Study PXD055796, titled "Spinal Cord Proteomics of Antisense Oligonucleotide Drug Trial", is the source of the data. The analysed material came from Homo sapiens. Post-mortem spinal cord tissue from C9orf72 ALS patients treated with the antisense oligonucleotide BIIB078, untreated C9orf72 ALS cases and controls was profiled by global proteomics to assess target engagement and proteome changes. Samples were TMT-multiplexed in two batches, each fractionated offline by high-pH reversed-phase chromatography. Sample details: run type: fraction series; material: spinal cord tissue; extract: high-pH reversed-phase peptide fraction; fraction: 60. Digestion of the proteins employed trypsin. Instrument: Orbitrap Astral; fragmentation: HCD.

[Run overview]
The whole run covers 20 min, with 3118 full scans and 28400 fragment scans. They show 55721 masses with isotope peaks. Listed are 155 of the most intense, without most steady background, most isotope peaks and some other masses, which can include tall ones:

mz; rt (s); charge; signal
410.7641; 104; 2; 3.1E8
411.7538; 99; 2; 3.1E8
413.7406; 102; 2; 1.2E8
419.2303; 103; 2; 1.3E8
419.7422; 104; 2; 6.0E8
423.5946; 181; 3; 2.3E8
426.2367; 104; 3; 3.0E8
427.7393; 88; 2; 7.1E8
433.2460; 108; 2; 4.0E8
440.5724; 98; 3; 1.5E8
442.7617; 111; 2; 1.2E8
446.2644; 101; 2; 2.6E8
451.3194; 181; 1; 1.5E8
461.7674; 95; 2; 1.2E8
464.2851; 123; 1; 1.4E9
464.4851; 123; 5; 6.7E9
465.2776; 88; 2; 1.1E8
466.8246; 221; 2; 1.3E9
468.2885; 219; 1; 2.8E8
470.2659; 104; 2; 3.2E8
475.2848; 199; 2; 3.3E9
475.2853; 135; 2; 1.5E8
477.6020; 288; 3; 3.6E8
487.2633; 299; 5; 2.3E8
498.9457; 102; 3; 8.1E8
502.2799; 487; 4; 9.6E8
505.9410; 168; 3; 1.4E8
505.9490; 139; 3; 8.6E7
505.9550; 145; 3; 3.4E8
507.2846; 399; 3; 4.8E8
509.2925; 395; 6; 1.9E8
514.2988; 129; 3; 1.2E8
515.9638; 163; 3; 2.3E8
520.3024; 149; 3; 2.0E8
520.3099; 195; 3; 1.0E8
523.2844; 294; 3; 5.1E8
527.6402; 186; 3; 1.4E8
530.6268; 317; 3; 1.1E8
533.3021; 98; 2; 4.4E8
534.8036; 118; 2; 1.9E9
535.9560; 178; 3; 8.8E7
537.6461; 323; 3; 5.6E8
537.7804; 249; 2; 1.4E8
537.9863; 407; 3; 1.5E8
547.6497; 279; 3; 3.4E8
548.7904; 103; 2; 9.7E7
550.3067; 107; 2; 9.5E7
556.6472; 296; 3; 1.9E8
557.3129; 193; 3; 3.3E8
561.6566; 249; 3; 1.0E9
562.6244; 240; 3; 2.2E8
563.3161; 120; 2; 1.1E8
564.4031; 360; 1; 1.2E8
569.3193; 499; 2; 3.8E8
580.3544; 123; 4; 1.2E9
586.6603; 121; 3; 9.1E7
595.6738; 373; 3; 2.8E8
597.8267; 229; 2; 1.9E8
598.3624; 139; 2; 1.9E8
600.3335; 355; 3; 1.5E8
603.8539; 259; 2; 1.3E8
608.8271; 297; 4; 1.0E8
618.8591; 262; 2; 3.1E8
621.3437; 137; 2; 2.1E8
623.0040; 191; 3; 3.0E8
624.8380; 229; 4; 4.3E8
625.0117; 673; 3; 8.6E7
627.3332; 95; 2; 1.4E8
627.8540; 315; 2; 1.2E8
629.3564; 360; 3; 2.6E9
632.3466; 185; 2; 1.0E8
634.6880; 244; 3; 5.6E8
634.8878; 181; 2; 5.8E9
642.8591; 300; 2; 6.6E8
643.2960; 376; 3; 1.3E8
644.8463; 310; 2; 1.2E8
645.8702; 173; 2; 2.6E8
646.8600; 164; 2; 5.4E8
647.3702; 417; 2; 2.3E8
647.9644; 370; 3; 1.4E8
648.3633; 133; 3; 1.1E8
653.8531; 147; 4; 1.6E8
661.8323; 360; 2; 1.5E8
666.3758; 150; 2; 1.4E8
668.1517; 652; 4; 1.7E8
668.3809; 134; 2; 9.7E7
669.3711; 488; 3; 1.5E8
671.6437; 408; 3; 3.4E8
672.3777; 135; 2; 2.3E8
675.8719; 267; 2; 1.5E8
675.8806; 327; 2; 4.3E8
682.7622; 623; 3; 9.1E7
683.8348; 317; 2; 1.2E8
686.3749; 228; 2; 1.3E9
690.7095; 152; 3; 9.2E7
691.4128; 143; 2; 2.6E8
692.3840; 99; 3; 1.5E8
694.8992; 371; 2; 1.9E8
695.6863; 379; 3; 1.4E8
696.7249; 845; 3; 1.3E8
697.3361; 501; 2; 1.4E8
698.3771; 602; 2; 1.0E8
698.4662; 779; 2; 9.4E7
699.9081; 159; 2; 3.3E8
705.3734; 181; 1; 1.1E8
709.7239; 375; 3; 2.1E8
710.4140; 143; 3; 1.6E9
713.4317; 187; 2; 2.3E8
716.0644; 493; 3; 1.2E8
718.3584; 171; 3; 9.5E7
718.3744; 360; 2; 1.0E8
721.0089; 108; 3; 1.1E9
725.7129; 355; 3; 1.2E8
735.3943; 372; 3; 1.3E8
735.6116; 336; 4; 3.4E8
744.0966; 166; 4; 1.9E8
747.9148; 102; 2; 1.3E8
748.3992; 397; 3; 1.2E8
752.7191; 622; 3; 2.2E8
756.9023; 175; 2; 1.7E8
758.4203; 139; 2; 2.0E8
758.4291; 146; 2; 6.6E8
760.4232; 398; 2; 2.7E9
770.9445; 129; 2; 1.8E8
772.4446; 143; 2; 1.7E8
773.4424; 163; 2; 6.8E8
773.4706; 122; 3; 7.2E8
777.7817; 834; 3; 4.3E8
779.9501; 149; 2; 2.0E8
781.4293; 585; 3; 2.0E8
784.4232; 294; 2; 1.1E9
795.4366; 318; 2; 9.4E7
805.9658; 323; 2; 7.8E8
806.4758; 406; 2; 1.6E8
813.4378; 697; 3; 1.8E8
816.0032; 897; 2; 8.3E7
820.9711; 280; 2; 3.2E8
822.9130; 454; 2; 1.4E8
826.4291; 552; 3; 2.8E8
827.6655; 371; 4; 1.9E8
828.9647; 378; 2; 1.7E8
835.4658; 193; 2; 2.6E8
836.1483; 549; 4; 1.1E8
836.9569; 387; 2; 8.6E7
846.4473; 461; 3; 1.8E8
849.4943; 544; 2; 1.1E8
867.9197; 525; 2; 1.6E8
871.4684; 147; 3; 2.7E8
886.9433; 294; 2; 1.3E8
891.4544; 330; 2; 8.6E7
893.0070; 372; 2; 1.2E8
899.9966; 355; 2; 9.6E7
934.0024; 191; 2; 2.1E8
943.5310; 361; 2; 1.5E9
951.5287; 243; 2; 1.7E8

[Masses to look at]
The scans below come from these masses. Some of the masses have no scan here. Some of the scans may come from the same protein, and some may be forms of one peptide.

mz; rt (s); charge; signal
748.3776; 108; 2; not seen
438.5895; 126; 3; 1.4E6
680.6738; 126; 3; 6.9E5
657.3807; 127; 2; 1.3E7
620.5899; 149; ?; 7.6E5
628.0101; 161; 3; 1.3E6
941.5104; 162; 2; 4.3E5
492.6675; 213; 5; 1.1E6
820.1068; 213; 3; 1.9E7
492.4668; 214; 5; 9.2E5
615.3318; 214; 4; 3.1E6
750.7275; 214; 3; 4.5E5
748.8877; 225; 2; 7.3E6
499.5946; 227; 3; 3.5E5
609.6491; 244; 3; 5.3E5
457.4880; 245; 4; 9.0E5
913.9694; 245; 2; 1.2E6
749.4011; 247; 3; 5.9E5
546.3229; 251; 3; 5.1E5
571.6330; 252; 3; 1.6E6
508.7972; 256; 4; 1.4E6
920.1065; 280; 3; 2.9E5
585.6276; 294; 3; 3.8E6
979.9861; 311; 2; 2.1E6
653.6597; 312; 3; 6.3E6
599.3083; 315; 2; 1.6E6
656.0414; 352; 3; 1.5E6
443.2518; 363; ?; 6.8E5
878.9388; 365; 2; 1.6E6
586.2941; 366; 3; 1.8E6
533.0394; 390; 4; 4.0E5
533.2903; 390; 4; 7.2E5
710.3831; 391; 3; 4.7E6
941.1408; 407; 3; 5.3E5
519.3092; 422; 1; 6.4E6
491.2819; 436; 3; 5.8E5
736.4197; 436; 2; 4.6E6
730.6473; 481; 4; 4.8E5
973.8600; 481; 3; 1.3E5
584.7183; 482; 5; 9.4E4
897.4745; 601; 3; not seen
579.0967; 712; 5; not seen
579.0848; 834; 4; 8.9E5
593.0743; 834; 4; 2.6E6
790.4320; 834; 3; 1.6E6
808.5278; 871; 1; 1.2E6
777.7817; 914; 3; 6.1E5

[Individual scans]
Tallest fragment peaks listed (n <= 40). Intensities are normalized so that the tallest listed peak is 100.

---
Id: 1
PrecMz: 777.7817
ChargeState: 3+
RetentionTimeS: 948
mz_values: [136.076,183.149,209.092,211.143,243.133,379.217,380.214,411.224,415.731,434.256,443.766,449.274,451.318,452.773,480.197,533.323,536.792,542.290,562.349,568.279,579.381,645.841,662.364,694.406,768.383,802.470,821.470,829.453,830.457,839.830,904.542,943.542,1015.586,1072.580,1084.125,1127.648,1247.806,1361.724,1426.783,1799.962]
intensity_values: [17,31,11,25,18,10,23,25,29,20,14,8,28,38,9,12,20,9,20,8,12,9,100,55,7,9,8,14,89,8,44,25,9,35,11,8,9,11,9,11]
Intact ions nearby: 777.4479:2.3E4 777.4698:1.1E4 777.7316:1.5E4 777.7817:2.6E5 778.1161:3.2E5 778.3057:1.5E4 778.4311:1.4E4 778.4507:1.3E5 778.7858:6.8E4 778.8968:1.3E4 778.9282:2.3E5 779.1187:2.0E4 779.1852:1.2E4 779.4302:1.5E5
Peak labels: internal PI-CO at 183.149, internal PI at 211.143, internal LE at 243.133, internal EPAL at 411.224, b(1) at 434.256, y(5)-H2O++ at 443.766, y(1) at 451.318, y(5)++ at 452.773, b(2) at 533.323, y(2)-NH3 at 562.349, y(2) at 579.381, b(3) at 662.364, y(3) at 694.406, b(5) at 830.457, y(5) at 904.542, b(6) at 943.542, y(6)-H2O at 1015.586, b(7) at 1072.580
Putative IDs:
- [TMTpro]-EVEPALELLEPIDQK[TMTpro]: confident
From: Rab GDP dissociation inhibitor alpha (GDI1, P31150)

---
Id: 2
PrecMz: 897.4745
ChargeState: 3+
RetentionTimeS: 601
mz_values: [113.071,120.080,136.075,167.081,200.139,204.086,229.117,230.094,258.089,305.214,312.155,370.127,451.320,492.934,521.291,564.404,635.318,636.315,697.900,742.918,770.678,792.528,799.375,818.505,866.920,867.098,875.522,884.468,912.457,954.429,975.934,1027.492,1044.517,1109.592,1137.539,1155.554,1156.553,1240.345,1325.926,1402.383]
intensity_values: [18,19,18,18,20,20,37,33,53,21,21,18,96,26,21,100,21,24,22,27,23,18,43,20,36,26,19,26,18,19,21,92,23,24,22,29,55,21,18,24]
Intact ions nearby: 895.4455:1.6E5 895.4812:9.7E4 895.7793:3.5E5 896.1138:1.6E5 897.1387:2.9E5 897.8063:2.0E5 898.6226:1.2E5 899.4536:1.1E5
Peak labels: Y immonium at 136.075, internal LD at 229.117, internal PC[Carbamidomethyl]-CO at 230.094, internal PC[Carbamidomethyl] at 258.089, intact tag at 305.214, y(1) at 451.320, b(2) at 521.291, y(2) at 564.404, b(3) at 636.315, b(4) at 799.375, y(4)-NH3 at 818.505, a(5) at 884.468, b(5) at 912.457, b(6) at 1027.492, b(7)-H2O at 1137.539, b(7) at 1155.554, b(7) iso1 at 1156.553
Putative IDs:
- [TMTpro]-TDDYLDQPC[Carbamidomethyl]LETVN[Deamidated]RIK[TMTpro] with an M+1 precursor: leaning
- [TMTpro]-TDDYLDQPC[Carbamidomethyl]LETVNRIK[TMTpro] with an M+2 precursor: doubtful
The 1 Da shift has two readings: isotope or deamidation.
From: Rab GDP dissociation inhibitor alpha (GDI1, P31150)

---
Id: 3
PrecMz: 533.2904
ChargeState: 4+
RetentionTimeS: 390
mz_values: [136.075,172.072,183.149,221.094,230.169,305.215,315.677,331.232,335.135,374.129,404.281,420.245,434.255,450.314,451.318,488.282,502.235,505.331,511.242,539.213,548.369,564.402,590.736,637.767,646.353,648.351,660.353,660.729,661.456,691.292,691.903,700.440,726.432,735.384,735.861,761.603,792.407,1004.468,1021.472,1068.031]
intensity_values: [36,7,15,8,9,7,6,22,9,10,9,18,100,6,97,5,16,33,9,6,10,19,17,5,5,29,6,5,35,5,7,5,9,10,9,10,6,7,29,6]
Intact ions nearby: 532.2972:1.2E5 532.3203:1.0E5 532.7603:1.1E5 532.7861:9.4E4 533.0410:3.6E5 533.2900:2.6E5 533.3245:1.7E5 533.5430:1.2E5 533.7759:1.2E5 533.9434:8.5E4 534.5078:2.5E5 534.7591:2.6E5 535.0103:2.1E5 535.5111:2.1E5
Peak labels: Y immonium at 136.075, internal GN at 172.072, internal YG at 221.094, intact tag at 305.215, y(3)++ at 331.232, internal YGN at 335.135, internal DSGN at 374.129, b(1) at 434.255, y(1) at 451.318, a(2) at 505.331, y(2) at 564.402, b(3) at 648.351, y(3) at 661.456, b(4) at 735.384, b(5) at 792.407, b(7) at 1021.472
Putative IDs:
- [TMTpro]-EVDSGNDIYGNPIK[TMTpro] with an M+1 precursor: confident
From: Metalloproteinase inhibitor 2 (TIMP2, P16035)

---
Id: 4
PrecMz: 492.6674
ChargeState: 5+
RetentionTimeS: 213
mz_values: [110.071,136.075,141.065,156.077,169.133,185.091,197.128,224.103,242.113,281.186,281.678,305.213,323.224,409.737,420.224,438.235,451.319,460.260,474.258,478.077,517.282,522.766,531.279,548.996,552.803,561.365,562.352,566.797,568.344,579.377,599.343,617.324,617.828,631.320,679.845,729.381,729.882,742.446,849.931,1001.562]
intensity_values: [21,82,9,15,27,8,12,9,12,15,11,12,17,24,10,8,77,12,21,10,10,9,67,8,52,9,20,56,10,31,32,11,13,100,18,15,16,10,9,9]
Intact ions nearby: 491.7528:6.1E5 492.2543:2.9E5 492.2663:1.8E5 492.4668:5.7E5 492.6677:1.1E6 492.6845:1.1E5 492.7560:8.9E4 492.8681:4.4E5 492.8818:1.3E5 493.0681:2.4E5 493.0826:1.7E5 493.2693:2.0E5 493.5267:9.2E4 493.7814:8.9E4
Peak labels: Y immonium at 136.075, internal PV-CO at 169.133, internal PV at 197.128, y(2)-NH3++ at 281.678, intact tag at 305.213, b(4)++ at 409.737, y(1) at 451.319, b(5)++ at 474.258, b(6)-NH3++ at 522.766, b(6)++ at 531.279, y(2)-H2O at 561.365, y(2)-NH3 at 562.352, b(7)++ at 566.797, y(2) at 579.377, y(8)++ at 599.343, b(8)++ at 631.320, b(9)++ at 679.845, b(10)++ at 729.381, b(10)++ iso1 at 729.882, y(3) at 742.446, b(13)-H2O++ at 849.931, y(6) at 1001.562
Putative IDs:
- [TMTpro]-LREDENAEPVGTTYQK[TMTpro] with an M+1 precursor: confident
From: Drebrin (DBN1, Q16643)

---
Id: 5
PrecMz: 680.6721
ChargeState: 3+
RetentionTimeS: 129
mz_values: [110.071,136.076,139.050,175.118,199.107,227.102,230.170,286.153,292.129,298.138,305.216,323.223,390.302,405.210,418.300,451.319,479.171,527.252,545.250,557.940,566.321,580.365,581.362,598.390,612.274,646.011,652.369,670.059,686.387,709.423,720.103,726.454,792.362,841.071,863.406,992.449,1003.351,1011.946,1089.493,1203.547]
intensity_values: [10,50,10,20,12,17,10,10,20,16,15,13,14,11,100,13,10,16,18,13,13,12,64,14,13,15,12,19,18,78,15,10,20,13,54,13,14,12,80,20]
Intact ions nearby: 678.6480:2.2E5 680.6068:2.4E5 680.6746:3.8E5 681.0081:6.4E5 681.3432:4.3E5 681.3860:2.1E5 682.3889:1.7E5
Peak labels: H immonium at 110.071, Y immonium at 136.076, y(1) at 175.118, internal PE-CO at 199.107, internal PE at 227.102, y(2)-H2O at 286.153, internal YQ at 292.129, internal PEA at 298.138, intact tag at 305.216, a(1) at 390.302, y(3) at 405.210, b(1) at 418.300, y(9)++ at 545.250, b(2) at 581.362, y(5)-NH3 at 612.274, b(3) at 709.423, y(6) at 792.362, y(7) at 863.406, y(8) at 992.449, y(9) at 1089.493, y(10) at 1203.547
Putative IDs:
- [TMTpro]-IYQQNPEAYSHTER: confident
From: Xylulose kinase (XYLB, O75191)

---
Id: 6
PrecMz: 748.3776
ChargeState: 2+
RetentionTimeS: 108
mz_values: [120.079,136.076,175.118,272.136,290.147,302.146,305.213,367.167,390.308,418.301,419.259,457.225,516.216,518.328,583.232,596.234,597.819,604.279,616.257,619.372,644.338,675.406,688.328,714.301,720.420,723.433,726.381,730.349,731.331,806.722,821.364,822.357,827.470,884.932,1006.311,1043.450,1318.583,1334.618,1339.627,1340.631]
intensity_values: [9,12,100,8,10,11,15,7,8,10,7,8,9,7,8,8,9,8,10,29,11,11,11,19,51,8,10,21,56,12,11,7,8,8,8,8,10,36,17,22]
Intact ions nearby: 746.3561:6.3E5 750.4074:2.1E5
Peak labels: y(1) at 175.118, y(3)-NH3 at 302.146, intact tag at 305.213, a(1) at 390.308, b(1) at 418.301, b(3) at 675.406, y(8) at 821.364
Putative IDs:
- [TMTpro]-LQEGPTSC[Carbamidomethyl]SGR: fairly confident
From: Scavenger receptor cysteine-rich type 1 protein M130 (CD163, Q86VB7)

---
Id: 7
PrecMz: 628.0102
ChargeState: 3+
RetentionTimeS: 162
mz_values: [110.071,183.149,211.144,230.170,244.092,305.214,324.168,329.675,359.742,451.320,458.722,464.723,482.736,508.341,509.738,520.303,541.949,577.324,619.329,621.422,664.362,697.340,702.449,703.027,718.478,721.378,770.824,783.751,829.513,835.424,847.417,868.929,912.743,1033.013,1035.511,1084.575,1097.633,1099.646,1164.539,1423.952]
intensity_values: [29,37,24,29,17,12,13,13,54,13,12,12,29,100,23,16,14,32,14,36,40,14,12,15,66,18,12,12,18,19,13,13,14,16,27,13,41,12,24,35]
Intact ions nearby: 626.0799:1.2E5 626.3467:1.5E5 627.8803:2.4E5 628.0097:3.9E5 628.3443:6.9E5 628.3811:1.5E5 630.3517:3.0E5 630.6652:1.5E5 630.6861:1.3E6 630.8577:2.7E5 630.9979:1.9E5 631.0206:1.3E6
Peak labels: internal PL-CO at 183.149, internal PL at 211.144, internal NE at 244.092, intact tag at 305.214, y(4)++ at 359.742, y(1) at 451.320, y(2) at 508.341, b(2) at 520.303, b(3) at 577.324, y(3) at 621.422, b(4) at 664.362, y(4) at 718.478, b(5) at 721.378, y(5)-H2O at 829.513, b(6) at 835.424, b(8) at 1035.511, b(9) at 1164.539
Putative IDs:
- [TMTpro]-SQGSGNEAEPLGK[TMTpro]: confident
From: SPATS2-like protein (SPATS2L, Q9NUQ6)

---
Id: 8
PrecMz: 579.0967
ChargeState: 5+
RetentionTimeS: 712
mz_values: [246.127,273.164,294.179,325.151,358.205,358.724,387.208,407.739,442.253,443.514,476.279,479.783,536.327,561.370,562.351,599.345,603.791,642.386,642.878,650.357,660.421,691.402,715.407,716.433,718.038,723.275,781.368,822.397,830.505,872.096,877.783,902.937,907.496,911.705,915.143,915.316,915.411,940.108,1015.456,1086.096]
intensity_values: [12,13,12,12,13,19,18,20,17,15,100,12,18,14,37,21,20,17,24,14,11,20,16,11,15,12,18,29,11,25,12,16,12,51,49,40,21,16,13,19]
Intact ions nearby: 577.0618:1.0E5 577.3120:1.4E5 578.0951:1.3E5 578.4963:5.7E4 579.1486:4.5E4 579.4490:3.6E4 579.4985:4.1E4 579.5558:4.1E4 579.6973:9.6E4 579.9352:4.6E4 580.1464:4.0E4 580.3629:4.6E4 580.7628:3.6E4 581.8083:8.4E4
Peak labels: y(3)++ at 358.724, internal C[Carbamidomethyl]LL at 387.208, b(2) at 476.279, y(2)-H2O at 561.370, y(2)-NH3 at 562.351, y(7)++ at 603.791, b(5) at 715.407, y(3) at 716.433, y(12)++ at 902.937
Putative IDs:
- [TMTpro]-GNPAAVC[Carbamidomethyl]LLENELDEDMHQK[TMTpro]: fairly confident
From: Phenazine biosynthesis-like domain-containing protein (PBLD, P30039)

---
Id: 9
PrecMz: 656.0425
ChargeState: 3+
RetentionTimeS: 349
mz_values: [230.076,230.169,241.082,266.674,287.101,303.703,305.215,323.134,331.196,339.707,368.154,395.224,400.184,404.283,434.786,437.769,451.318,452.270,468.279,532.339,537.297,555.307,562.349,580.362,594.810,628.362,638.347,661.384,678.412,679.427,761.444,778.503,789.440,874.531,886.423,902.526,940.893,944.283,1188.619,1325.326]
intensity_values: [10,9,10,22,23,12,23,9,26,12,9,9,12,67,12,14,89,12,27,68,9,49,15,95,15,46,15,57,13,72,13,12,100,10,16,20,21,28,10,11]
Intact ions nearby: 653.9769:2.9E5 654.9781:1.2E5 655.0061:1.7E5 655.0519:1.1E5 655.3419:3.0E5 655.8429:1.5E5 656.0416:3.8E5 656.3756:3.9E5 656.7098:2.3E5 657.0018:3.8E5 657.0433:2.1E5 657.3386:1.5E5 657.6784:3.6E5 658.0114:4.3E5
Peak labels: internal ND at 230.076, intact tag at 305.215, internal LGND at 400.184, b(1) at 404.283, y(1) at 451.318, b(2) at 532.339, y(2)-H2O at 562.349, y(2) at 580.362, b(3) at 661.384, y(3) at 679.427, a(4) at 761.444, y(4) at 778.503, b(4) at 789.440, a(5) at 874.531, b(5) at 902.526, b(8) at 1188.619
Putative IDs:
- [TMTpro]-VQEQLGNDVVEK[TMTpro]: confident
From: Phosphomannomutase 2 (PMM2, O15305)

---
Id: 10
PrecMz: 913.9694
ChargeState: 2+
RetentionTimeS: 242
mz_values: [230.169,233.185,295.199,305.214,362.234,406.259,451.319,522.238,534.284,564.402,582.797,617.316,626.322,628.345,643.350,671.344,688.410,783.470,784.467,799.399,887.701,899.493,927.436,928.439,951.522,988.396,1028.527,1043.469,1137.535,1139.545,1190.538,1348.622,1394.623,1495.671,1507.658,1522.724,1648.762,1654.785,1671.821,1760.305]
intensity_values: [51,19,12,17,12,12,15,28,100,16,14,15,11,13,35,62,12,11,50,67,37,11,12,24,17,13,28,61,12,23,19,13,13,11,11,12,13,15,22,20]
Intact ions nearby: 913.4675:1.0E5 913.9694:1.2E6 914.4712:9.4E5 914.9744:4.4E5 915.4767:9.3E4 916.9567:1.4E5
Peak labels: intact tag at 305.214, y(1) at 451.319, b(6)++ at 522.238, b(2) at 534.284, a(3) at 643.350, b(3) at 671.344, y(3) at 784.467, b(4) at 799.399, y(4) at 899.493, b(5) at 928.439, y(5) at 1028.527, b(6) at 1043.469, b(7) at 1190.538
Putative IDs:
- [TMTpro]-NDHQEDFWK[TMTpro]: confident
From: Aminopeptidase B (RNPEP, Q9H4A4)

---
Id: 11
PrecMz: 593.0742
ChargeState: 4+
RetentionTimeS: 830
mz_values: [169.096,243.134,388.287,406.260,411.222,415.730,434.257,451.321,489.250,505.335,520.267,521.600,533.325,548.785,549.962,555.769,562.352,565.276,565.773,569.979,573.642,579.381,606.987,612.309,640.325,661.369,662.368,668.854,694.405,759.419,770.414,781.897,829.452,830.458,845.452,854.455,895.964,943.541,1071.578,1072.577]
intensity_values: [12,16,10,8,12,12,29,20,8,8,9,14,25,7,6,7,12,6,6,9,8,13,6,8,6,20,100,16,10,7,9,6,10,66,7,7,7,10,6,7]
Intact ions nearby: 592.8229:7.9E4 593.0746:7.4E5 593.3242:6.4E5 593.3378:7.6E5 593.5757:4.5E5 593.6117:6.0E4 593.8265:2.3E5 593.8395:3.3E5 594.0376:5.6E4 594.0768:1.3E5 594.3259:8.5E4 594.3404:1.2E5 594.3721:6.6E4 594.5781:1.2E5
Compared with scan 1, the neutral mass is about 37.94 Da heavier. Shared peaks include scan 1's b(1), b(2), b(3), b(5), b(6), y(1), y(2) and y(3).
Peak labels: internal PA at 169.096, internal LE at 243.134, a(1) at 406.260, internal EPAL at 411.222, b(1) at 434.257, y(1) at 451.321, a(2) at 505.335, b(2) at 533.325, y(2)-NH3 at 562.352, y(2) at 579.381, b(3) at 662.368, y(3) at 694.405, b(4) at 759.419, y(10)++ at 770.414, b(5) at 830.458, y(12)-H2O++ at 845.452, y(12)++ at 854.455, b(6) at 943.541
Putative IDs:
- [TMTpro]-EVEPALELLEPIDQK[TMTpro] plus a calcium ion in place of two protons (+37.947 Da), site not determined: fairly confident
From: Rab GDP dissociation inhibitor alpha (GDI1, P31150)

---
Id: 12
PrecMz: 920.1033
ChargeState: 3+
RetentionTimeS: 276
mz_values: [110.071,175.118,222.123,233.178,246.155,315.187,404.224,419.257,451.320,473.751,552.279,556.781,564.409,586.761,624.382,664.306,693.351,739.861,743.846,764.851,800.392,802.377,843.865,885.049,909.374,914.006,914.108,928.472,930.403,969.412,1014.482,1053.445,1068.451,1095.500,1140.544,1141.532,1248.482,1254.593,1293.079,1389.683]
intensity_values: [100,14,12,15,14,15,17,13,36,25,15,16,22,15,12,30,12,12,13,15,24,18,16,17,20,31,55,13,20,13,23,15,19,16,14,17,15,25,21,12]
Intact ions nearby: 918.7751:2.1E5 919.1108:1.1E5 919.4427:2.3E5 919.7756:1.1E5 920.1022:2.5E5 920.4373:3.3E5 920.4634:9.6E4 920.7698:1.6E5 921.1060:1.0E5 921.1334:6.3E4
Peak labels: H immonium at 110.071, y(1) at 451.320, b(2) at 552.279, y(2) at 564.409, b(9)++ at 664.306, b(4) at 802.377, b(12)-H2O++ at 843.865, p-H2O+++ at 914.108, y(16)-NH3++ at 1095.500
Putative IDs:
- [TMTpro]-SC[Carbamidomethyl]SYDATTHFETTC[Carbamidomethyl]NDIK[TMTpro]: leaning
From: Rab GDP dissociation inhibitor alpha (GDI1, P31150), if the peptide is right

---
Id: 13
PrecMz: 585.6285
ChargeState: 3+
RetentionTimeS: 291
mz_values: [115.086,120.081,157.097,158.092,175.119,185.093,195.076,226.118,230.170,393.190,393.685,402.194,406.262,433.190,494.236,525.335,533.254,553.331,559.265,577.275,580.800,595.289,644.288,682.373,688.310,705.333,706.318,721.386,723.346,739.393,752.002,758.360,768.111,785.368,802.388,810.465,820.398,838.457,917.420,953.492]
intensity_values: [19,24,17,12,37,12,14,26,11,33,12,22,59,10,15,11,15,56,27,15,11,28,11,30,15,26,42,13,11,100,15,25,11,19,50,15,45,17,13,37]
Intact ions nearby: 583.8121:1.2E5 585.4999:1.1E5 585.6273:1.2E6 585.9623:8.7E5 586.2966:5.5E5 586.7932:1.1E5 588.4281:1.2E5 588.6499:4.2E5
Peak labels: none
Putative IDs: unassigned

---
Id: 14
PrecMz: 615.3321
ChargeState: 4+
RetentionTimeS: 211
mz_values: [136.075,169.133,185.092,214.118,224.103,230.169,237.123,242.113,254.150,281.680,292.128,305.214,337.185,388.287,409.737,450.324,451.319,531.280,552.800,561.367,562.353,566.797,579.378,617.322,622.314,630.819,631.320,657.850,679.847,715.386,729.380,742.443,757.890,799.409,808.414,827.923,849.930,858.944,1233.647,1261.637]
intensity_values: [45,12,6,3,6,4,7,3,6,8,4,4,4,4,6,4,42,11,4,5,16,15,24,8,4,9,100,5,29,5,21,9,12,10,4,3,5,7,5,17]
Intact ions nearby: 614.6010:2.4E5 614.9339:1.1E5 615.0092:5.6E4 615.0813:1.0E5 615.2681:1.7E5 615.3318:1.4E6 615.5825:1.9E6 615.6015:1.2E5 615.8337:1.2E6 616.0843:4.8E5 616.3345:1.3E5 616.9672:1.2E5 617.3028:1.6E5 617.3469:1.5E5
Peak labels: Y immonium at 136.075, internal PVG at 254.150, y(2)-NH3++ at 281.680, internal YQ at 292.128, intact tag at 305.214, b(4)++ at 409.737, y(1) at 451.319, b(6)++ at 531.280, y(2)-H2O at 561.367, y(2)-NH3 at 562.353, b(7)++ at 566.797, y(2) at 579.378, b(8)-H2O++ at 622.314, b(8)++ at 631.320, b(9)++ at 679.847, b(10)++ at 729.380, y(3) at 742.443, b(11)++ at 757.890, b(12)-H2O++ at 799.409, b(12)++ at 808.414, b(13)-H2O++ at 849.930, b(13)++ at 858.944, b(8) at 1261.637
Putative IDs:
- [TMTpro]-LREDENAEPVGTTYQK[TMTpro]: confident
From: Drebrin (DBN1, Q16643)

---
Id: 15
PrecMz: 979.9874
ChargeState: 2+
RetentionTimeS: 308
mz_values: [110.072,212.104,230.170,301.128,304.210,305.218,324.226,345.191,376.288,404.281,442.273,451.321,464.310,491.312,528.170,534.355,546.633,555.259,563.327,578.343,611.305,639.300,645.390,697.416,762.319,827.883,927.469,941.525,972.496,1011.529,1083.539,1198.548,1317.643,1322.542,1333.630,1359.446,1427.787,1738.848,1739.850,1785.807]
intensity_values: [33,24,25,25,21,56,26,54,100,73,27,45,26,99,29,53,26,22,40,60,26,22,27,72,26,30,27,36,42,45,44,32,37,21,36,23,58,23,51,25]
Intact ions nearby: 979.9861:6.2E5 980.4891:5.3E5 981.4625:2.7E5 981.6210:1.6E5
Peak labels: a(1) at 376.288, b(1) at 404.281, y(1) at 451.321, b(2) at 491.312, y(2)-CH4SO at 534.355, b(3) at 578.343, y(3)-CH4SO at 697.416, y(5)-CH4SO at 927.469, b(8) at 1198.548
Putative IDs:
- [TMTpro]-VSSENFDDYM[Oxidation]K[TMTpro]: confident
From: Myelin P2 protein (PMP2, P02689) (or a close relative)

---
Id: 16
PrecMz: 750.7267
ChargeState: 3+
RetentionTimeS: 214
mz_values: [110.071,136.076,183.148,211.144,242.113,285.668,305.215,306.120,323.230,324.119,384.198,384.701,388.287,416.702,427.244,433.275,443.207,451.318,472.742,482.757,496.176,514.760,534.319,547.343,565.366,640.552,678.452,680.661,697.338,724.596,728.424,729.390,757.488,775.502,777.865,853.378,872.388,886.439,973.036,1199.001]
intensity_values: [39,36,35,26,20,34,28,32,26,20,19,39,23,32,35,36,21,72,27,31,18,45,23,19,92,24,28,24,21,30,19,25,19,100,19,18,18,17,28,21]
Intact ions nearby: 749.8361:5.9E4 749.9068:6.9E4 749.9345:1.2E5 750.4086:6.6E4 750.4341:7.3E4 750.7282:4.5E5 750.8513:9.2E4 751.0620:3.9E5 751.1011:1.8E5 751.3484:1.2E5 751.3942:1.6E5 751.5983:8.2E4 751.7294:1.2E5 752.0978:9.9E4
Peak labels: H immonium at 110.071, internal PL-CO at 183.148, internal PL at 211.144, b(2)++ at 285.668, intact tag at 305.215, b(4)++ at 416.702, b(1) at 433.275, y(1) at 451.318, b(6)-H2O++ at 514.760, y(2) at 565.366, y(3) at 678.452, y(4)-H2O at 757.488, y(4) at 775.502, b(11)-H2O++ at 777.865
Putative IDs:
- [TMTpro]-QHM[Oxidation]DITGEENPLNK[TMTpro]: confident
From: Aminopeptidase B (RNPEP, Q9H4A4)

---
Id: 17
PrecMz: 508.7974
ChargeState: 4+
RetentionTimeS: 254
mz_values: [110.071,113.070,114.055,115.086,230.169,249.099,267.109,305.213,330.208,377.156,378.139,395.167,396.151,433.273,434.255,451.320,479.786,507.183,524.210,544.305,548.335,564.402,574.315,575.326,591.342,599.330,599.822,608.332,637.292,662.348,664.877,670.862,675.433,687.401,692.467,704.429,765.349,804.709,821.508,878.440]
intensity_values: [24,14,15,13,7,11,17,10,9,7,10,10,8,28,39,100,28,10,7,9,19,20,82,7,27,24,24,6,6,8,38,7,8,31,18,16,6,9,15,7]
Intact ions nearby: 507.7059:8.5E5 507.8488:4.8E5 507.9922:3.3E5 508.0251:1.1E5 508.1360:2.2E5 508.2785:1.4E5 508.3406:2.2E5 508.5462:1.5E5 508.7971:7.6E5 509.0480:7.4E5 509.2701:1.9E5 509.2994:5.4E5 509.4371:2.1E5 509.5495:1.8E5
Peak labels: H immonium at 110.071, internal EH-H2O at 249.099, internal EH at 267.109, intact tag at 305.213, internal QEH-H2O at 377.156, internal EHE-H2O at 378.139, internal QEH at 395.167, internal EHE at 396.151, b(1) at 434.255, y(1) at 451.320, y(5)++ at 479.786, internal QEHE at 524.210, y(6)++ at 544.305, y(2) at 564.402, b(2)-NH3 at 574.315, b(2) at 591.342, y(7)-H2O++ at 599.330, y(7)-NH3++ at 599.822, y(7)++ at 608.332, b(8)-NH3++ at 662.348, y(8)++ at 664.877, b(8)++ at 670.862, y(3)-NH3 at 675.433, b(3)-NH3 at 687.401, y(3) at 692.467, b(3) at 704.429, y(4) at 821.508
Putative IDs:
- [TMTpro]-ER[Deamidated]ILQEHEQIK[TMTpro]: fairly confident
From: Eukaryotic translation initiation factor 3 subunit A (EIF3A, Q14152)

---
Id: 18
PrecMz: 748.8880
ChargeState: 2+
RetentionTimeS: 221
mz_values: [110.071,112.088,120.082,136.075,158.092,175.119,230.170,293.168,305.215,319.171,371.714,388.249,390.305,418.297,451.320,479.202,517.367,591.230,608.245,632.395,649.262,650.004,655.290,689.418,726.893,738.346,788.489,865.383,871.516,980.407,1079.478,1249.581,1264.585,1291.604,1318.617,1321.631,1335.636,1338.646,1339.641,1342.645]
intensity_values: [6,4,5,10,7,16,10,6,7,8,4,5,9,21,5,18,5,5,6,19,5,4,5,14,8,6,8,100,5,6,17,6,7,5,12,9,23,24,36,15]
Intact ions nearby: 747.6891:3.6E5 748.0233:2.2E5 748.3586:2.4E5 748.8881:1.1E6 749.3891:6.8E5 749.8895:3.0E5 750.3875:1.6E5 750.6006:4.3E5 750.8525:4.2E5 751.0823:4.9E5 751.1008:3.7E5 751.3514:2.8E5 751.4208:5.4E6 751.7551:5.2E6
Peak labels: R-NH3 immonium at 112.088, y(1)-NH3 at 158.092, y(1) at 175.119, intact tag at 305.215, y(3) at 319.171, a(1) at 390.305, b(1) at 418.297, y(4) at 479.202, b(2) at 517.367, y(5) at 608.245, b(3) at 632.395, b(4) at 689.418, b(5) at 788.489, y(8) at 865.383, b(6)-H2O at 871.516, y(9) at 980.407, y(10) at 1079.478
Putative IDs:
- [TMTpro]-LVDGVTEC[Carbamidomethyl]SGR: confident
From: Scavenger receptor cysteine-rich type 1 protein M130 (CD163, Q86VB7)

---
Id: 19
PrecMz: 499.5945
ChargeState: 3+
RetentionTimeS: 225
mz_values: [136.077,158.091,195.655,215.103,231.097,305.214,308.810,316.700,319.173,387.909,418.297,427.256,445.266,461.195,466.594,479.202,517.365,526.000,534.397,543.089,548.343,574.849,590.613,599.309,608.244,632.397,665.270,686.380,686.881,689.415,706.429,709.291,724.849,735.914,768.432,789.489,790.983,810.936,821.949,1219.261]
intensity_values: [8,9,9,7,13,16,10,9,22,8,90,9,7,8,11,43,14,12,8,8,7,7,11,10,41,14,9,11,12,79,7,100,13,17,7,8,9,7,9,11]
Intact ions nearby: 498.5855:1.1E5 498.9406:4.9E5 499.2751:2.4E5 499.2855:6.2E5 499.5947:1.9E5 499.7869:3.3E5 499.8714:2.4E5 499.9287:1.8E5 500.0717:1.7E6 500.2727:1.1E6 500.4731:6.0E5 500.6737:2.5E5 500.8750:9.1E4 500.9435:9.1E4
The same neutral mass as scan 18, at another charge and at about the same time. Shared peaks include that scan's b(1), b(2), b(3), b(4), y(3), y(4) and y(5).
Peak labels: y(1)-NH3 at 158.091, internal VD at 215.103, y(4)-H2O++ at 231.097, intact tag at 305.214, y(3) at 319.173, b(1) at 418.297, y(4)-H2O at 461.195, y(4) at 479.202, b(2) at 517.365, y(5) at 608.244, b(3) at 632.397, b(4) at 689.415, y(6) at 709.291
Putative IDs:
- [TMTpro]-LVDGVTEC[Carbamidomethyl]SGR: confident
From: Scavenger receptor cysteine-rich type 1 protein M130 (CD163, Q86VB7)

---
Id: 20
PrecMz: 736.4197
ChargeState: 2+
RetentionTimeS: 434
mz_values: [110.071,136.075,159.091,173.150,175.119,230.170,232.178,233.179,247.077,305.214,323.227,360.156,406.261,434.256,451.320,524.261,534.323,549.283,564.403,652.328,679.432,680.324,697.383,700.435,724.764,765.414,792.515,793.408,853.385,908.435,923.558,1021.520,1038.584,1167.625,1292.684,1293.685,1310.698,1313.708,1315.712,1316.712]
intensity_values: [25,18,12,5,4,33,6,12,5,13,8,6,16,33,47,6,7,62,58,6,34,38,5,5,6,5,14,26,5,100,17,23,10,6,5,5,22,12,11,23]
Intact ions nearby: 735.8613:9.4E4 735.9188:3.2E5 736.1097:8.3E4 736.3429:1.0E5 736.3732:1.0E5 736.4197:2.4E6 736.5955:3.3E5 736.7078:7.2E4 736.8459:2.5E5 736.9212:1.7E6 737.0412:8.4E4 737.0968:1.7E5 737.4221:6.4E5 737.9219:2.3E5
Peak labels: internal DM at 247.077, intact tag at 305.214, internal DMI at 360.156, a(1) at 406.261, b(1) at 434.256, y(1) at 451.320, b(2) at 549.283, y(2) at 564.403, a(3) at 652.328, y(3) at 679.432, b(3) at 680.324, a(4) at 765.414, y(4) at 792.515, b(4) at 793.408, b(5) at 908.435, y(5) at 923.558, b(6) at 1021.520, y(6) at 1038.584
Putative IDs:
- [TMTpro]-EDMIDIK[TMTpro]: confident
From: Ras-related protein Rab-6A (RAB6A, P20340)

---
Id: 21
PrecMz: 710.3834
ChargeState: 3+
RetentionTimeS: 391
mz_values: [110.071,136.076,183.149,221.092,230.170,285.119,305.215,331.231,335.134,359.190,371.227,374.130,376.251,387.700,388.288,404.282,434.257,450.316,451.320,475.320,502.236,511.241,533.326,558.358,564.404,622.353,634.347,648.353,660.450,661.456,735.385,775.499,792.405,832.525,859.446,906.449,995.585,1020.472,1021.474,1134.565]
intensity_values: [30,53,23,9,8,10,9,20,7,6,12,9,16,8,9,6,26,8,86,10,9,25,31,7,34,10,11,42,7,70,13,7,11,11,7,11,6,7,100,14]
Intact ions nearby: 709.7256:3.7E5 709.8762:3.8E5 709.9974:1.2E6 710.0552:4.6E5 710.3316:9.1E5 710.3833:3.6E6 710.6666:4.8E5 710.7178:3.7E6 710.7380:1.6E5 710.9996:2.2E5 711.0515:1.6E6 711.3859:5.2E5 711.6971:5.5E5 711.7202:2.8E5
Peak labels: Y immonium at 136.076, internal YG at 221.092, intact tag at 305.215, y(3)++ at 331.231, internal YGN at 335.134, internal DSGN at 374.130, b(1) at 434.257, y(1) at 451.320, b(2) at 533.326, y(2) at 564.404, b(3) at 648.353, y(3) at 661.456, b(4) at 735.385, y(4) at 775.499, b(5) at 792.405, y(5) at 832.525, b(6) at 906.449, y(6) at 995.585, b(7) at 1021.474, b(8) at 1134.565
Putative IDs:
- [TMTpro]-EVDSGNDIYGNPIK[TMTpro]: confident
From: Metalloproteinase inhibitor 2 (TIMP2, P16035)

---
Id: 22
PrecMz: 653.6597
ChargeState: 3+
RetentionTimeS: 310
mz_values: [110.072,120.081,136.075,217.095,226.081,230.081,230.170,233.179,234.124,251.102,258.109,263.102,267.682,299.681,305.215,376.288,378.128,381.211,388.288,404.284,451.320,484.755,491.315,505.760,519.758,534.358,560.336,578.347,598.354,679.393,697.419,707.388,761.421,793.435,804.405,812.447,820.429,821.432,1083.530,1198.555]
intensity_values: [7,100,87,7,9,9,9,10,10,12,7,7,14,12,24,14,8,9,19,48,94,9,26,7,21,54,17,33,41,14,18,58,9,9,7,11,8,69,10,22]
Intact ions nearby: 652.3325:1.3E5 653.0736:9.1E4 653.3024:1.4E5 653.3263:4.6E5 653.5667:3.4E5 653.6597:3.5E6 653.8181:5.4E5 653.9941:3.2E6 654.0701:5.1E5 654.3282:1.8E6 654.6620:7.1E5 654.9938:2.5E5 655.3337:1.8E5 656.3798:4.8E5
Same neutral mass as scan 15, at another charge and at about the same time. Recurring here: that scan's b(1), b(2), b(3), b(8) and y(1).
Peak labels: F immonium at 120.081, Y immonium at 136.075, internal FD at 263.102, y(2)-CH4SO++ at 267.682, y(2)++ at 299.681, intact tag at 305.215, a(1) at 376.288, internal FDD at 378.128, y(3)++ at 381.211, b(1) at 404.284, y(1) at 451.320, b(2) at 491.315, y(2)-CH4SO at 534.358, b(3)-H2O at 560.336, b(3) at 578.347, y(2) at 598.354, a(4) at 679.393, y(3)-CH4SO at 697.419, b(4) at 707.388, y(3) at 761.421, a(5) at 793.435, b(5)-NH3 at 804.405, y(4)-CH4SO at 812.447, b(5) at 821.432, b(7) at 1083.530, b(8) at 1198.555
Putative IDs:
- [TMTpro]-VSSENFDDYM[Oxidation]K[TMTpro]: confident
From: Myelin P2 protein (PMP2, P02689) (or a close relative)

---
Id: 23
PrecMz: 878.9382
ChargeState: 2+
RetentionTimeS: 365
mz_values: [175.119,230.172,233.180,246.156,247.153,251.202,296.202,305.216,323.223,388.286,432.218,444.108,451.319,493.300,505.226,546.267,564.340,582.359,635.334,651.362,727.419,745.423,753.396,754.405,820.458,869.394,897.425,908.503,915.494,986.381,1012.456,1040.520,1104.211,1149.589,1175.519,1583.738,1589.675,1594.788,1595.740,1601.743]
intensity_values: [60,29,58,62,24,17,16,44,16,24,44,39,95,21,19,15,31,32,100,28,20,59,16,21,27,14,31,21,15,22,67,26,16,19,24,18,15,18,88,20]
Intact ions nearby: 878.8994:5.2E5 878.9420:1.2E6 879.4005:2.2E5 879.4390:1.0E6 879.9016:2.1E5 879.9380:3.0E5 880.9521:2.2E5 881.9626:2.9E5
Peak labels: intact tag at 305.216, y(1) at 451.319, a(2) at 493.300, y(2) at 582.359, b(3) at 635.334, y(3) at 745.423, b(5) at 897.425, b(6) at 1012.456, b(7) at 1175.519
Putative IDs:
- [TMTpro]-SENFDDYMK[TMTpro]: confident
From: Myelin P2 protein (PMP2, P02689) (or a close relative)

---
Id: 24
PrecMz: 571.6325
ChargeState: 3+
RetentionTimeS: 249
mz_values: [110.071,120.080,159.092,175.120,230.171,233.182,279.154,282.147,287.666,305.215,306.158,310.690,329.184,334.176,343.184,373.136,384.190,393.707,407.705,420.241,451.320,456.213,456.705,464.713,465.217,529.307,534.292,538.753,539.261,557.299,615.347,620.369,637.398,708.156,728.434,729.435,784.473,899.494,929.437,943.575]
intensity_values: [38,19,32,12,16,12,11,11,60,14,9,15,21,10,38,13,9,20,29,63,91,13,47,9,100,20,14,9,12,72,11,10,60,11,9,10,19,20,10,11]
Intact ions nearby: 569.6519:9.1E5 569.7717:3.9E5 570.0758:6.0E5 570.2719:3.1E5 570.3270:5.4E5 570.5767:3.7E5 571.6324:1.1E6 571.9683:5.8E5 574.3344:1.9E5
Against scan 10, the neutral mass is about 114.05 Da lighter. Shared peaks include that scan's y(1), y(3) and y(4). Moved by the same mass, divided by the ion's charge: that scan's b(2) to 420.241 (b(1) here), b(3) to 557.299 (b(2) here), b(6) to 929.437 (b(5) here), b(6)++ to 465.217 (b(5)++ here).
Peak labels: H immonium at 110.071, F immonium at 120.080, W immonium at 159.092, b(2)++ at 279.154, intact tag at 305.215, y(2)-NH3++ at 310.690, b(3)-H2O++ at 334.176, b(3)++ at 343.184, internal QED at 373.136, b(4)++ at 407.705, b(1) at 420.241, y(1) at 451.320, b(5)-H2O++ at 456.213, b(5)-NH3++ at 456.705, b(5)++ at 465.217, a(2) at 529.307, b(6)++ at 538.753, b(2) at 557.299, y(2)-NH3 at 620.369, y(2) at 637.398, y(3) at 784.473, y(4) at 899.494, b(5) at 929.437
Putative IDs:
- [TMTpro]-DHQEDFWK[TMTpro]: confident
From: Aminopeptidase B (RNPEP, Q9H4A4)

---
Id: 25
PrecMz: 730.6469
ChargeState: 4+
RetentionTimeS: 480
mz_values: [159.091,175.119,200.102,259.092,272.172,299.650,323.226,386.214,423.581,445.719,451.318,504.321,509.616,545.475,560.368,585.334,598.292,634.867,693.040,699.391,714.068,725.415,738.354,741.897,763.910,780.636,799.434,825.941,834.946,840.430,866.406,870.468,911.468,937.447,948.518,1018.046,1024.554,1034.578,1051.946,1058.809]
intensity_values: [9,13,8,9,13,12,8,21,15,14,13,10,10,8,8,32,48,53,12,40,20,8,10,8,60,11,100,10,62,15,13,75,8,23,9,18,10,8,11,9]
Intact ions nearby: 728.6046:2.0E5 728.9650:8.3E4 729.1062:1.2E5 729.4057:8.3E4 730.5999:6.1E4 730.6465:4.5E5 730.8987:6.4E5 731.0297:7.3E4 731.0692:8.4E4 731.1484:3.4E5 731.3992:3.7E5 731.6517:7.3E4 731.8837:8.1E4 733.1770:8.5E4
Peak labels: y(1) at 175.119, internal AQ at 200.102, internal EE at 259.092, y(2) at 272.172, y(5)++ at 299.650, y(3) at 386.214, b(5)++ at 585.334, y(5) at 598.292, b(6)++ at 634.867, b(7)++ at 699.391, y(6)-NH3 at 738.354, b(8)++ at 763.910, b(9)++ at 799.434, b(10)-H2O++ at 825.941, b(10)++ at 834.946, y(7)-NH3 at 866.406, b(11)++ at 870.468, y(8)-NH3 at 937.447
Putative IDs:
- [TMTpro]-K[TMTpro]SESEVEEAAAIIAQR[Deamidated]PDNPR: fairly confident
From: Drebrin (DBN1, Q16643)

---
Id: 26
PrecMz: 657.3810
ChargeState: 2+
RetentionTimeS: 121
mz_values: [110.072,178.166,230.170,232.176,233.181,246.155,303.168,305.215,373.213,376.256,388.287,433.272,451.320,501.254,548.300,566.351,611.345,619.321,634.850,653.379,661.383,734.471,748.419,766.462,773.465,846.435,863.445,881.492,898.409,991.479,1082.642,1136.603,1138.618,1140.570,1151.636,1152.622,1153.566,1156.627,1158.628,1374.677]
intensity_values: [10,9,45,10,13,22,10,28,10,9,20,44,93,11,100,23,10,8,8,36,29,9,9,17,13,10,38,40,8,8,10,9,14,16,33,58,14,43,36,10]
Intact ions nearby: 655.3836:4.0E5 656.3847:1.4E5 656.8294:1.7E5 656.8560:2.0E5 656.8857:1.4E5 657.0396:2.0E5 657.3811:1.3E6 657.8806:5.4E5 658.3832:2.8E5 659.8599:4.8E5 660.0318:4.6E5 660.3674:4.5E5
Peak labels: intact tag at 305.215, b(1) at 376.256, y(1) at 451.320, b(3) at 548.300, y(2) at 566.351, y(3) at 653.379, b(4) at 661.383, b(5) at 748.419, y(4) at 766.462, b(6) at 863.445
Putative IDs:
- [TMTpro]-ADGLSDK[TMTpro]: fairly confident
- [TMTpro]-AGDLSDK[TMTpro]: doubtful
Two adjacent residues could be the other way round.
From: Partitioning defective 3 homolog B (PARD3B, Q8TEW8)

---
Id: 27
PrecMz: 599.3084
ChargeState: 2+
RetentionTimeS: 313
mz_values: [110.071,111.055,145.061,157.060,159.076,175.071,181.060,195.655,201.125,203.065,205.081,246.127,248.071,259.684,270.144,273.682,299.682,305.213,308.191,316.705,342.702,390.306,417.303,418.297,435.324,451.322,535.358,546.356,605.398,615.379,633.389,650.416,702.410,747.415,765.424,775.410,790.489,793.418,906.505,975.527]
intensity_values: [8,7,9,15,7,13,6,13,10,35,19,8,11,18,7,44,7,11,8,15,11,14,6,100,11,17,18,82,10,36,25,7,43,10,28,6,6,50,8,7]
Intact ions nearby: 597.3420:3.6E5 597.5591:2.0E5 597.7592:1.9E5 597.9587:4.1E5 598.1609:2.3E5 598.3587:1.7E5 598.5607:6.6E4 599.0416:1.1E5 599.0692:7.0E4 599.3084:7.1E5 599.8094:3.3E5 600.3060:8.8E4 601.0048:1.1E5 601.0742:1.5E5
Peak labels: internal SD-CO at 175.071, internal LS at 201.125, internal SD at 203.065, y(2) at 205.081, internal SC[Carbamidomethyl] at 248.071, intact tag at 305.213, a(1) at 390.306, b(1) at 418.297, b(2) at 546.356, a(3) at 605.398, b(3)-H2O at 615.379, b(3) at 633.389, a(4) at 765.424, b(4)-H2O at 775.410, b(4) at 793.418, b(5) at 906.505, b(6)-H2O at 975.527
Putative IDs:
- [TMTpro]-IQSC[Carbamidomethyl]LSDA: leaning
- [TMTpro]-IQSC[Carbamidomethyl]ISDA: doubtful
The I/L forms fit the peaks equally well.
From: Myotubularin-related protein 5 (SBF1, O95248) (or a close relative)

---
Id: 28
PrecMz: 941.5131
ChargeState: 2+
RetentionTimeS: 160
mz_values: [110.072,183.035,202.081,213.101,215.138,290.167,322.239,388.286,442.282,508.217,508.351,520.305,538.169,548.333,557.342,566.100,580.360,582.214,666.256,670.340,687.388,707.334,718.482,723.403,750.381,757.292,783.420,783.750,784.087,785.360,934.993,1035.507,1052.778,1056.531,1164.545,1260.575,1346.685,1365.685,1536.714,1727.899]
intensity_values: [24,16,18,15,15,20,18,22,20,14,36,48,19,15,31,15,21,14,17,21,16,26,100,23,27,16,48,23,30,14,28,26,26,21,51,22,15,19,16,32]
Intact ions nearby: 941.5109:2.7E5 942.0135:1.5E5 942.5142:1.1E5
The same neutral mass as scan 7, at another charge and at about the same time. The peaks in common include scan 7's b(2), b(8), b(9), y(2) and y(4).
Peak labels: y(2) at 508.351, b(2) at 520.305, y(4) at 718.482, b(8) at 1035.507, b(9) at 1164.545
Putative IDs:
- [TMTpro]-SQGSGNEAEPLGK[TMTpro]: fairly confident
From: SPATS2-like protein (SPATS2L, Q9NUQ6)

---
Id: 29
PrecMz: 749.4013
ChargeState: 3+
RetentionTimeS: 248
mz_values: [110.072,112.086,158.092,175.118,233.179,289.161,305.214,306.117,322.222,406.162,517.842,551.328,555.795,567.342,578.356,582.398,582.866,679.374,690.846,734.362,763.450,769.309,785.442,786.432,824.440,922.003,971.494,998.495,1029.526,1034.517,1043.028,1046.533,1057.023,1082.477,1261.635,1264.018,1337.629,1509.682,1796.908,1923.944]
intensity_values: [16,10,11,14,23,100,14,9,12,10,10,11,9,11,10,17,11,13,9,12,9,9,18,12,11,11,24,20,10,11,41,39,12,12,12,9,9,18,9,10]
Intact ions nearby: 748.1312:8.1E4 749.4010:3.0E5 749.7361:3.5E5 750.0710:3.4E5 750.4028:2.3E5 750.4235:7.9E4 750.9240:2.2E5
Peak labels: R-NH3 immonium at 112.086, y(1)-NH3 at 158.092, y(1) at 175.118, y(2) at 289.161, intact tag at 305.214, internal EFE at 406.162, b(5)++ at 582.866, b(8)++ at 785.442, b(11)++ at 922.003, y(9) at 1082.477, y(13) at 1509.682
Putative IDs:
- [TMTpro]-K[TMTpro]LGQEFEETTADNR: fairly confident
From: Myelin P2 protein (PMP2, P02689)

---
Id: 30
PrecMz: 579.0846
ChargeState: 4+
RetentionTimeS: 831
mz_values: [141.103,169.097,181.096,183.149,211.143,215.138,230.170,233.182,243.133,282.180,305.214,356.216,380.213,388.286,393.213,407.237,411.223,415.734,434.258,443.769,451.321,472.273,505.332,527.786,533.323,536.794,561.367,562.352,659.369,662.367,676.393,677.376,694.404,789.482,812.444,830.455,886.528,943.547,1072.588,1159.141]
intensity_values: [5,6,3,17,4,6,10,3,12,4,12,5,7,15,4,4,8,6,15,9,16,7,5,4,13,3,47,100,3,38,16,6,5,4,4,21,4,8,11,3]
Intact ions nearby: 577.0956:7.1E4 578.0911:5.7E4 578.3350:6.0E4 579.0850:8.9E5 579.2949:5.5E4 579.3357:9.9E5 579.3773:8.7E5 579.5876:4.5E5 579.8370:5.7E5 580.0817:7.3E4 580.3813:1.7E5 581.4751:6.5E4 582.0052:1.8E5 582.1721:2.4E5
Compared with scan 1, this peptide measures about 18.01 Da lighter. Recurring here: that scan's b(1), b(2), b(3), b(5), b(6), b(7) and y(1). Moved by the same mass, divided by the ion's charge: scan 1's y(3) to 676.393, y(5) to 886.528, y(5)++ to 443.769.
Peak labels: internal PA-CO at 141.103, internal PA at 169.097, internal PI-CO at 183.149, internal PI at 211.143, internal LE-CO at 215.138, internal LE at 243.133, internal PAL at 282.180, intact tag at 305.214, internal LEL at 356.216, internal EPAL at 411.223, b(1) at 434.258, y(5)++ at 443.769, y(1) at 451.321, a(2) at 505.332, b(2) at 533.323, y(2)-H2O at 561.367, y(2)-NH3 at 562.352, y(3)-NH3 at 659.369, b(3) at 662.367, y(3) at 676.393, y(9)-NH3++ at 677.376, y(4) at 789.482, b(5)-H2O at 812.444, b(5) at 830.455, y(5) at 886.528, b(6) at 943.547, b(7) at 1072.588
Putative IDs:
- [TMTpro]-EVEPALELLEPID[Dehydrated]QK[TMTpro]: leaning
From: Rab GDP dissociation inhibitor alpha (GDI1, P31150), if the peptide is right

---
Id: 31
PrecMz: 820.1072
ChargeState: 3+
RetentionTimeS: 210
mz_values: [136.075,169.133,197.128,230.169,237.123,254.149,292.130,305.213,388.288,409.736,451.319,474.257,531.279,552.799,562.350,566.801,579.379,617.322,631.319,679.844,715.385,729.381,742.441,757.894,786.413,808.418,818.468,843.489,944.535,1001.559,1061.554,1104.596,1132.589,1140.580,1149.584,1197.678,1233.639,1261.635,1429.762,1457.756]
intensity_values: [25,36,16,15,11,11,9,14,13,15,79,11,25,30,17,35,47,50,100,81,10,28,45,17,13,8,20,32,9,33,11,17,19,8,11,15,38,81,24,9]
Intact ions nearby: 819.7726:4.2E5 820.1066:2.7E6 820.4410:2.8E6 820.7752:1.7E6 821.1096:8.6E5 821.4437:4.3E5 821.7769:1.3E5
The same neutral mass as scan 14, in a different charge state and at about the same time. The peaks in common include that scan's b(8)++, b(9)++, b(10)++, b(11)++, b(12)++, y(1), y(2) and y(3).
Peak labels: Y immonium at 136.075, internal PV-CO at 169.133, internal PV at 197.128, internal PVG at 254.149, internal YQ at 292.130, intact tag at 305.213, b(4)++ at 409.736, y(1) at 451.319, b(5)++ at 474.257, b(6)++ at 531.279, y(2)-NH3 at 562.350, b(7)++ at 566.801, y(2) at 579.379, b(8)++ at 631.319, b(9)++ at 679.844, b(10)++ at 729.381, y(3) at 742.441, b(11)++ at 757.894, b(12)++ at 808.418, b(4) at 818.468, y(4) at 843.489, y(5) at 944.535, y(6) at 1001.559, b(6) at 1061.554, a(7) at 1104.596, b(7) at 1132.589, y(8) at 1197.678, a(8) at 1233.639, b(8) at 1261.635, a(10) at 1429.762, b(10) at 1457.756
Putative IDs:
- [TMTpro]-LREDENAEPVGTTYQK[TMTpro]: confident
From: Drebrin (DBN1, Q16643)

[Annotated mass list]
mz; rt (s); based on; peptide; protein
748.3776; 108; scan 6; [TMTpro]-LQEGPTSC[Carbamidomethyl]SGR; CD163
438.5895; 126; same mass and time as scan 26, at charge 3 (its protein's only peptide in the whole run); [TMTpro]-ADGLSDK[TMTpro]; PARD3B (rests on one peptide)
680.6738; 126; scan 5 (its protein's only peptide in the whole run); [TMTpro]-IYQQNPEAYSHTER; XYLB (rests on one peptide)
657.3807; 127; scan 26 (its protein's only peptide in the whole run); [TMTpro]-ADGLSDK[TMTpro]; PARD3B (rests on one peptide)
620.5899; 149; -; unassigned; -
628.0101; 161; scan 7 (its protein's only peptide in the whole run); [TMTpro]-SQGSGNEAEPLGK[TMTpro]; SPATS2L (rests on one peptide)
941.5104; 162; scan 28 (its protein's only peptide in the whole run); [TMTpro]-SQGSGNEAEPLGK[TMTpro]; SPATS2L (rests on one peptide)
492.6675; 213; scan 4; [TMTpro]-LREDENAEPVGTTYQK[TMTpro] with an M+1 precursor; DBN1
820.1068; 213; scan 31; [TMTpro]-LREDENAEPVGTTYQK[TMTpro]; DBN1
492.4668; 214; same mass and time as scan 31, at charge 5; [TMTpro]-LREDENAEPVGTTYQK[TMTpro]; DBN1
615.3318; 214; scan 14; [TMTpro]-LREDENAEPVGTTYQK[TMTpro]; DBN1
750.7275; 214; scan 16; [TMTpro]-QHM[Oxidation]DITGEENPLNK[TMTpro]; RNPEP
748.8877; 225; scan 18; [TMTpro]-LVDGVTEC[Carbamidomethyl]SGR; CD163
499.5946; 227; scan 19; [TMTpro]-LVDGVTEC[Carbamidomethyl]SGR; CD163
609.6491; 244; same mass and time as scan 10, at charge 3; [TMTpro]-NDHQEDFWK[TMTpro]; RNPEP
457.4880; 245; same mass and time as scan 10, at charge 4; [TMTpro]-NDHQEDFWK[TMTpro]; RNPEP
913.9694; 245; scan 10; [TMTpro]-NDHQEDFWK[TMTpro]; RNPEP
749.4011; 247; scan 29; [TMTpro]-K[TMTpro]LGQEFEETTADNR; PMP2
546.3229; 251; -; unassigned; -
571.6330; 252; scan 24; [TMTpro]-DHQEDFWK[TMTpro]; RNPEP
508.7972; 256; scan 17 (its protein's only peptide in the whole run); [TMTpro]-ER[Deamidated]ILQEHEQIK[TMTpro]; EIF3A (rests on one peptide)
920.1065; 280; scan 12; [TMTpro]-SC[Carbamidomethyl]SYDATTHFETTC[Carbamidomethyl]NDIK[TMTpro] (uncertain); GDI1, if the peptide is right
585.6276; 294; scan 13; unassigned; -
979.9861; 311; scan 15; [TMTpro]-VSSENFDDYM[Oxidation]K[TMTpro]; PMP2 (or a close relative)
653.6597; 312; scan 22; [TMTpro]-VSSENFDDYM[Oxidation]K[TMTpro]; PMP2 (or a close relative)
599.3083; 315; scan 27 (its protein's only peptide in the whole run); [TMTpro]-IQSC[Carbamidomethyl]LSDA (I or L uncertain); SBF1 (or a close relative) (rests on one peptide)
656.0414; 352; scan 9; [TMTpro]-VQEQLGNDVVEK[TMTpro]; PMM2
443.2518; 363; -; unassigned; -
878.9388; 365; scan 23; [TMTpro]-SENFDDYMK[TMTpro]; PMP2 (or a close relative)
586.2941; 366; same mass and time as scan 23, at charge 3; [TMTpro]-SENFDDYMK[TMTpro]; PMP2 (or a close relative)
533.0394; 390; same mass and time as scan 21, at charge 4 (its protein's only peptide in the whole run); [TMTpro]-EVDSGNDIYGNPIK[TMTpro]; TIMP2 (rests on one peptide)
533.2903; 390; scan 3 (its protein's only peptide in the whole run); [TMTpro]-EVDSGNDIYGNPIK[TMTpro] with an M+1 precursor; TIMP2 (rests on one peptide)
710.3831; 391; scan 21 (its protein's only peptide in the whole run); [TMTpro]-EVDSGNDIYGNPIK[TMTpro]; TIMP2 (rests on one peptide)
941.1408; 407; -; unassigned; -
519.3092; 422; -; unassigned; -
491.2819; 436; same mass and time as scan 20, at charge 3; [TMTpro]-EDMIDIK[TMTpro]; RAB6A
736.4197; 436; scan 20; [TMTpro]-EDMIDIK[TMTpro]; RAB6A
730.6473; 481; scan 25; [TMTpro]-K[TMTpro]SESEVEEAAAIIAQR[Deamidated]PDNPR; DBN1
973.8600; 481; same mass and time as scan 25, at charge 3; [TMTpro]-K[TMTpro]SESEVEEAAAIIAQR[Deamidated]PDNPR; DBN1
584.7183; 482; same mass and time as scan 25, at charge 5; [TMTpro]-K[TMTpro]SESEVEEAAAIIAQR[Deamidated]PDNPR; DBN1
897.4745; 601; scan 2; [TMTpro]-TDDYLDQPC[Carbamidomethyl]LETVN[Deamidated]RIK[TMTpro] with an M+1 precursor (uncertain); GDI1
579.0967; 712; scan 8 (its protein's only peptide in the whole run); [TMTpro]-GNPAAVC[Carbamidomethyl]LLENELDEDMHQK[TMTpro]; PBLD (rests on one peptide)
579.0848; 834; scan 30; [TMTpro]-EVEPALELLEPID[Dehydrated]QK[TMTpro] (uncertain); GDI1, if the peptide is right
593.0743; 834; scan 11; [TMTpro]-EVEPALELLEPIDQK[TMTpro] and a calcium ion in place of two protons (+37.947 Da), position not fixed by the fragments; GDI1
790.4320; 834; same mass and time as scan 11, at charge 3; [TMTpro]-EVEPALELLEPIDQK[TMTpro] plus a calcium ion in place of two protons (+37.947 Da), site not determined; GDI1
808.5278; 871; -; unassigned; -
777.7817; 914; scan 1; [TMTpro]-EVEPALELLEPIDQK[TMTpro]; GDI1

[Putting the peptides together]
- Scans 1, 2 and 11: 2 peptides of Rab GDP dissociation inhibitor alpha (GDI1, P31150). These scans cover residues 194-210 and 365-379 of its 447 residues. Scans 12 and 30 may belong here too.
- Scans 4, 14, 25 and 31: 2 peptides of Drebrin (DBN1, Q16643). These scans cover residues 150-165 and 271-291 of its 649 residues.
- Scans 6, 18 and 19: 2 peptides of Scavenger receptor cysteine-rich type 1 protein M130 (CD163, Q86VB7). These scans cover residues 268-278 and 931-941 of its 1156 residues.
- Scans 10, 16 and 24: 3 peptides of Aminopeptidase B (RNPEP, Q9H4A4). These scans cover residues 381-394 and 582-590 of its 650 residues.
- Scans 15, 22, 23 and 29: 3 peptides of Myelin P2 protein (PMP2, P02689). These scans cover residues 12-22 and 66-79 of its 132 residues. 2 of the peptides could also come from a close relative.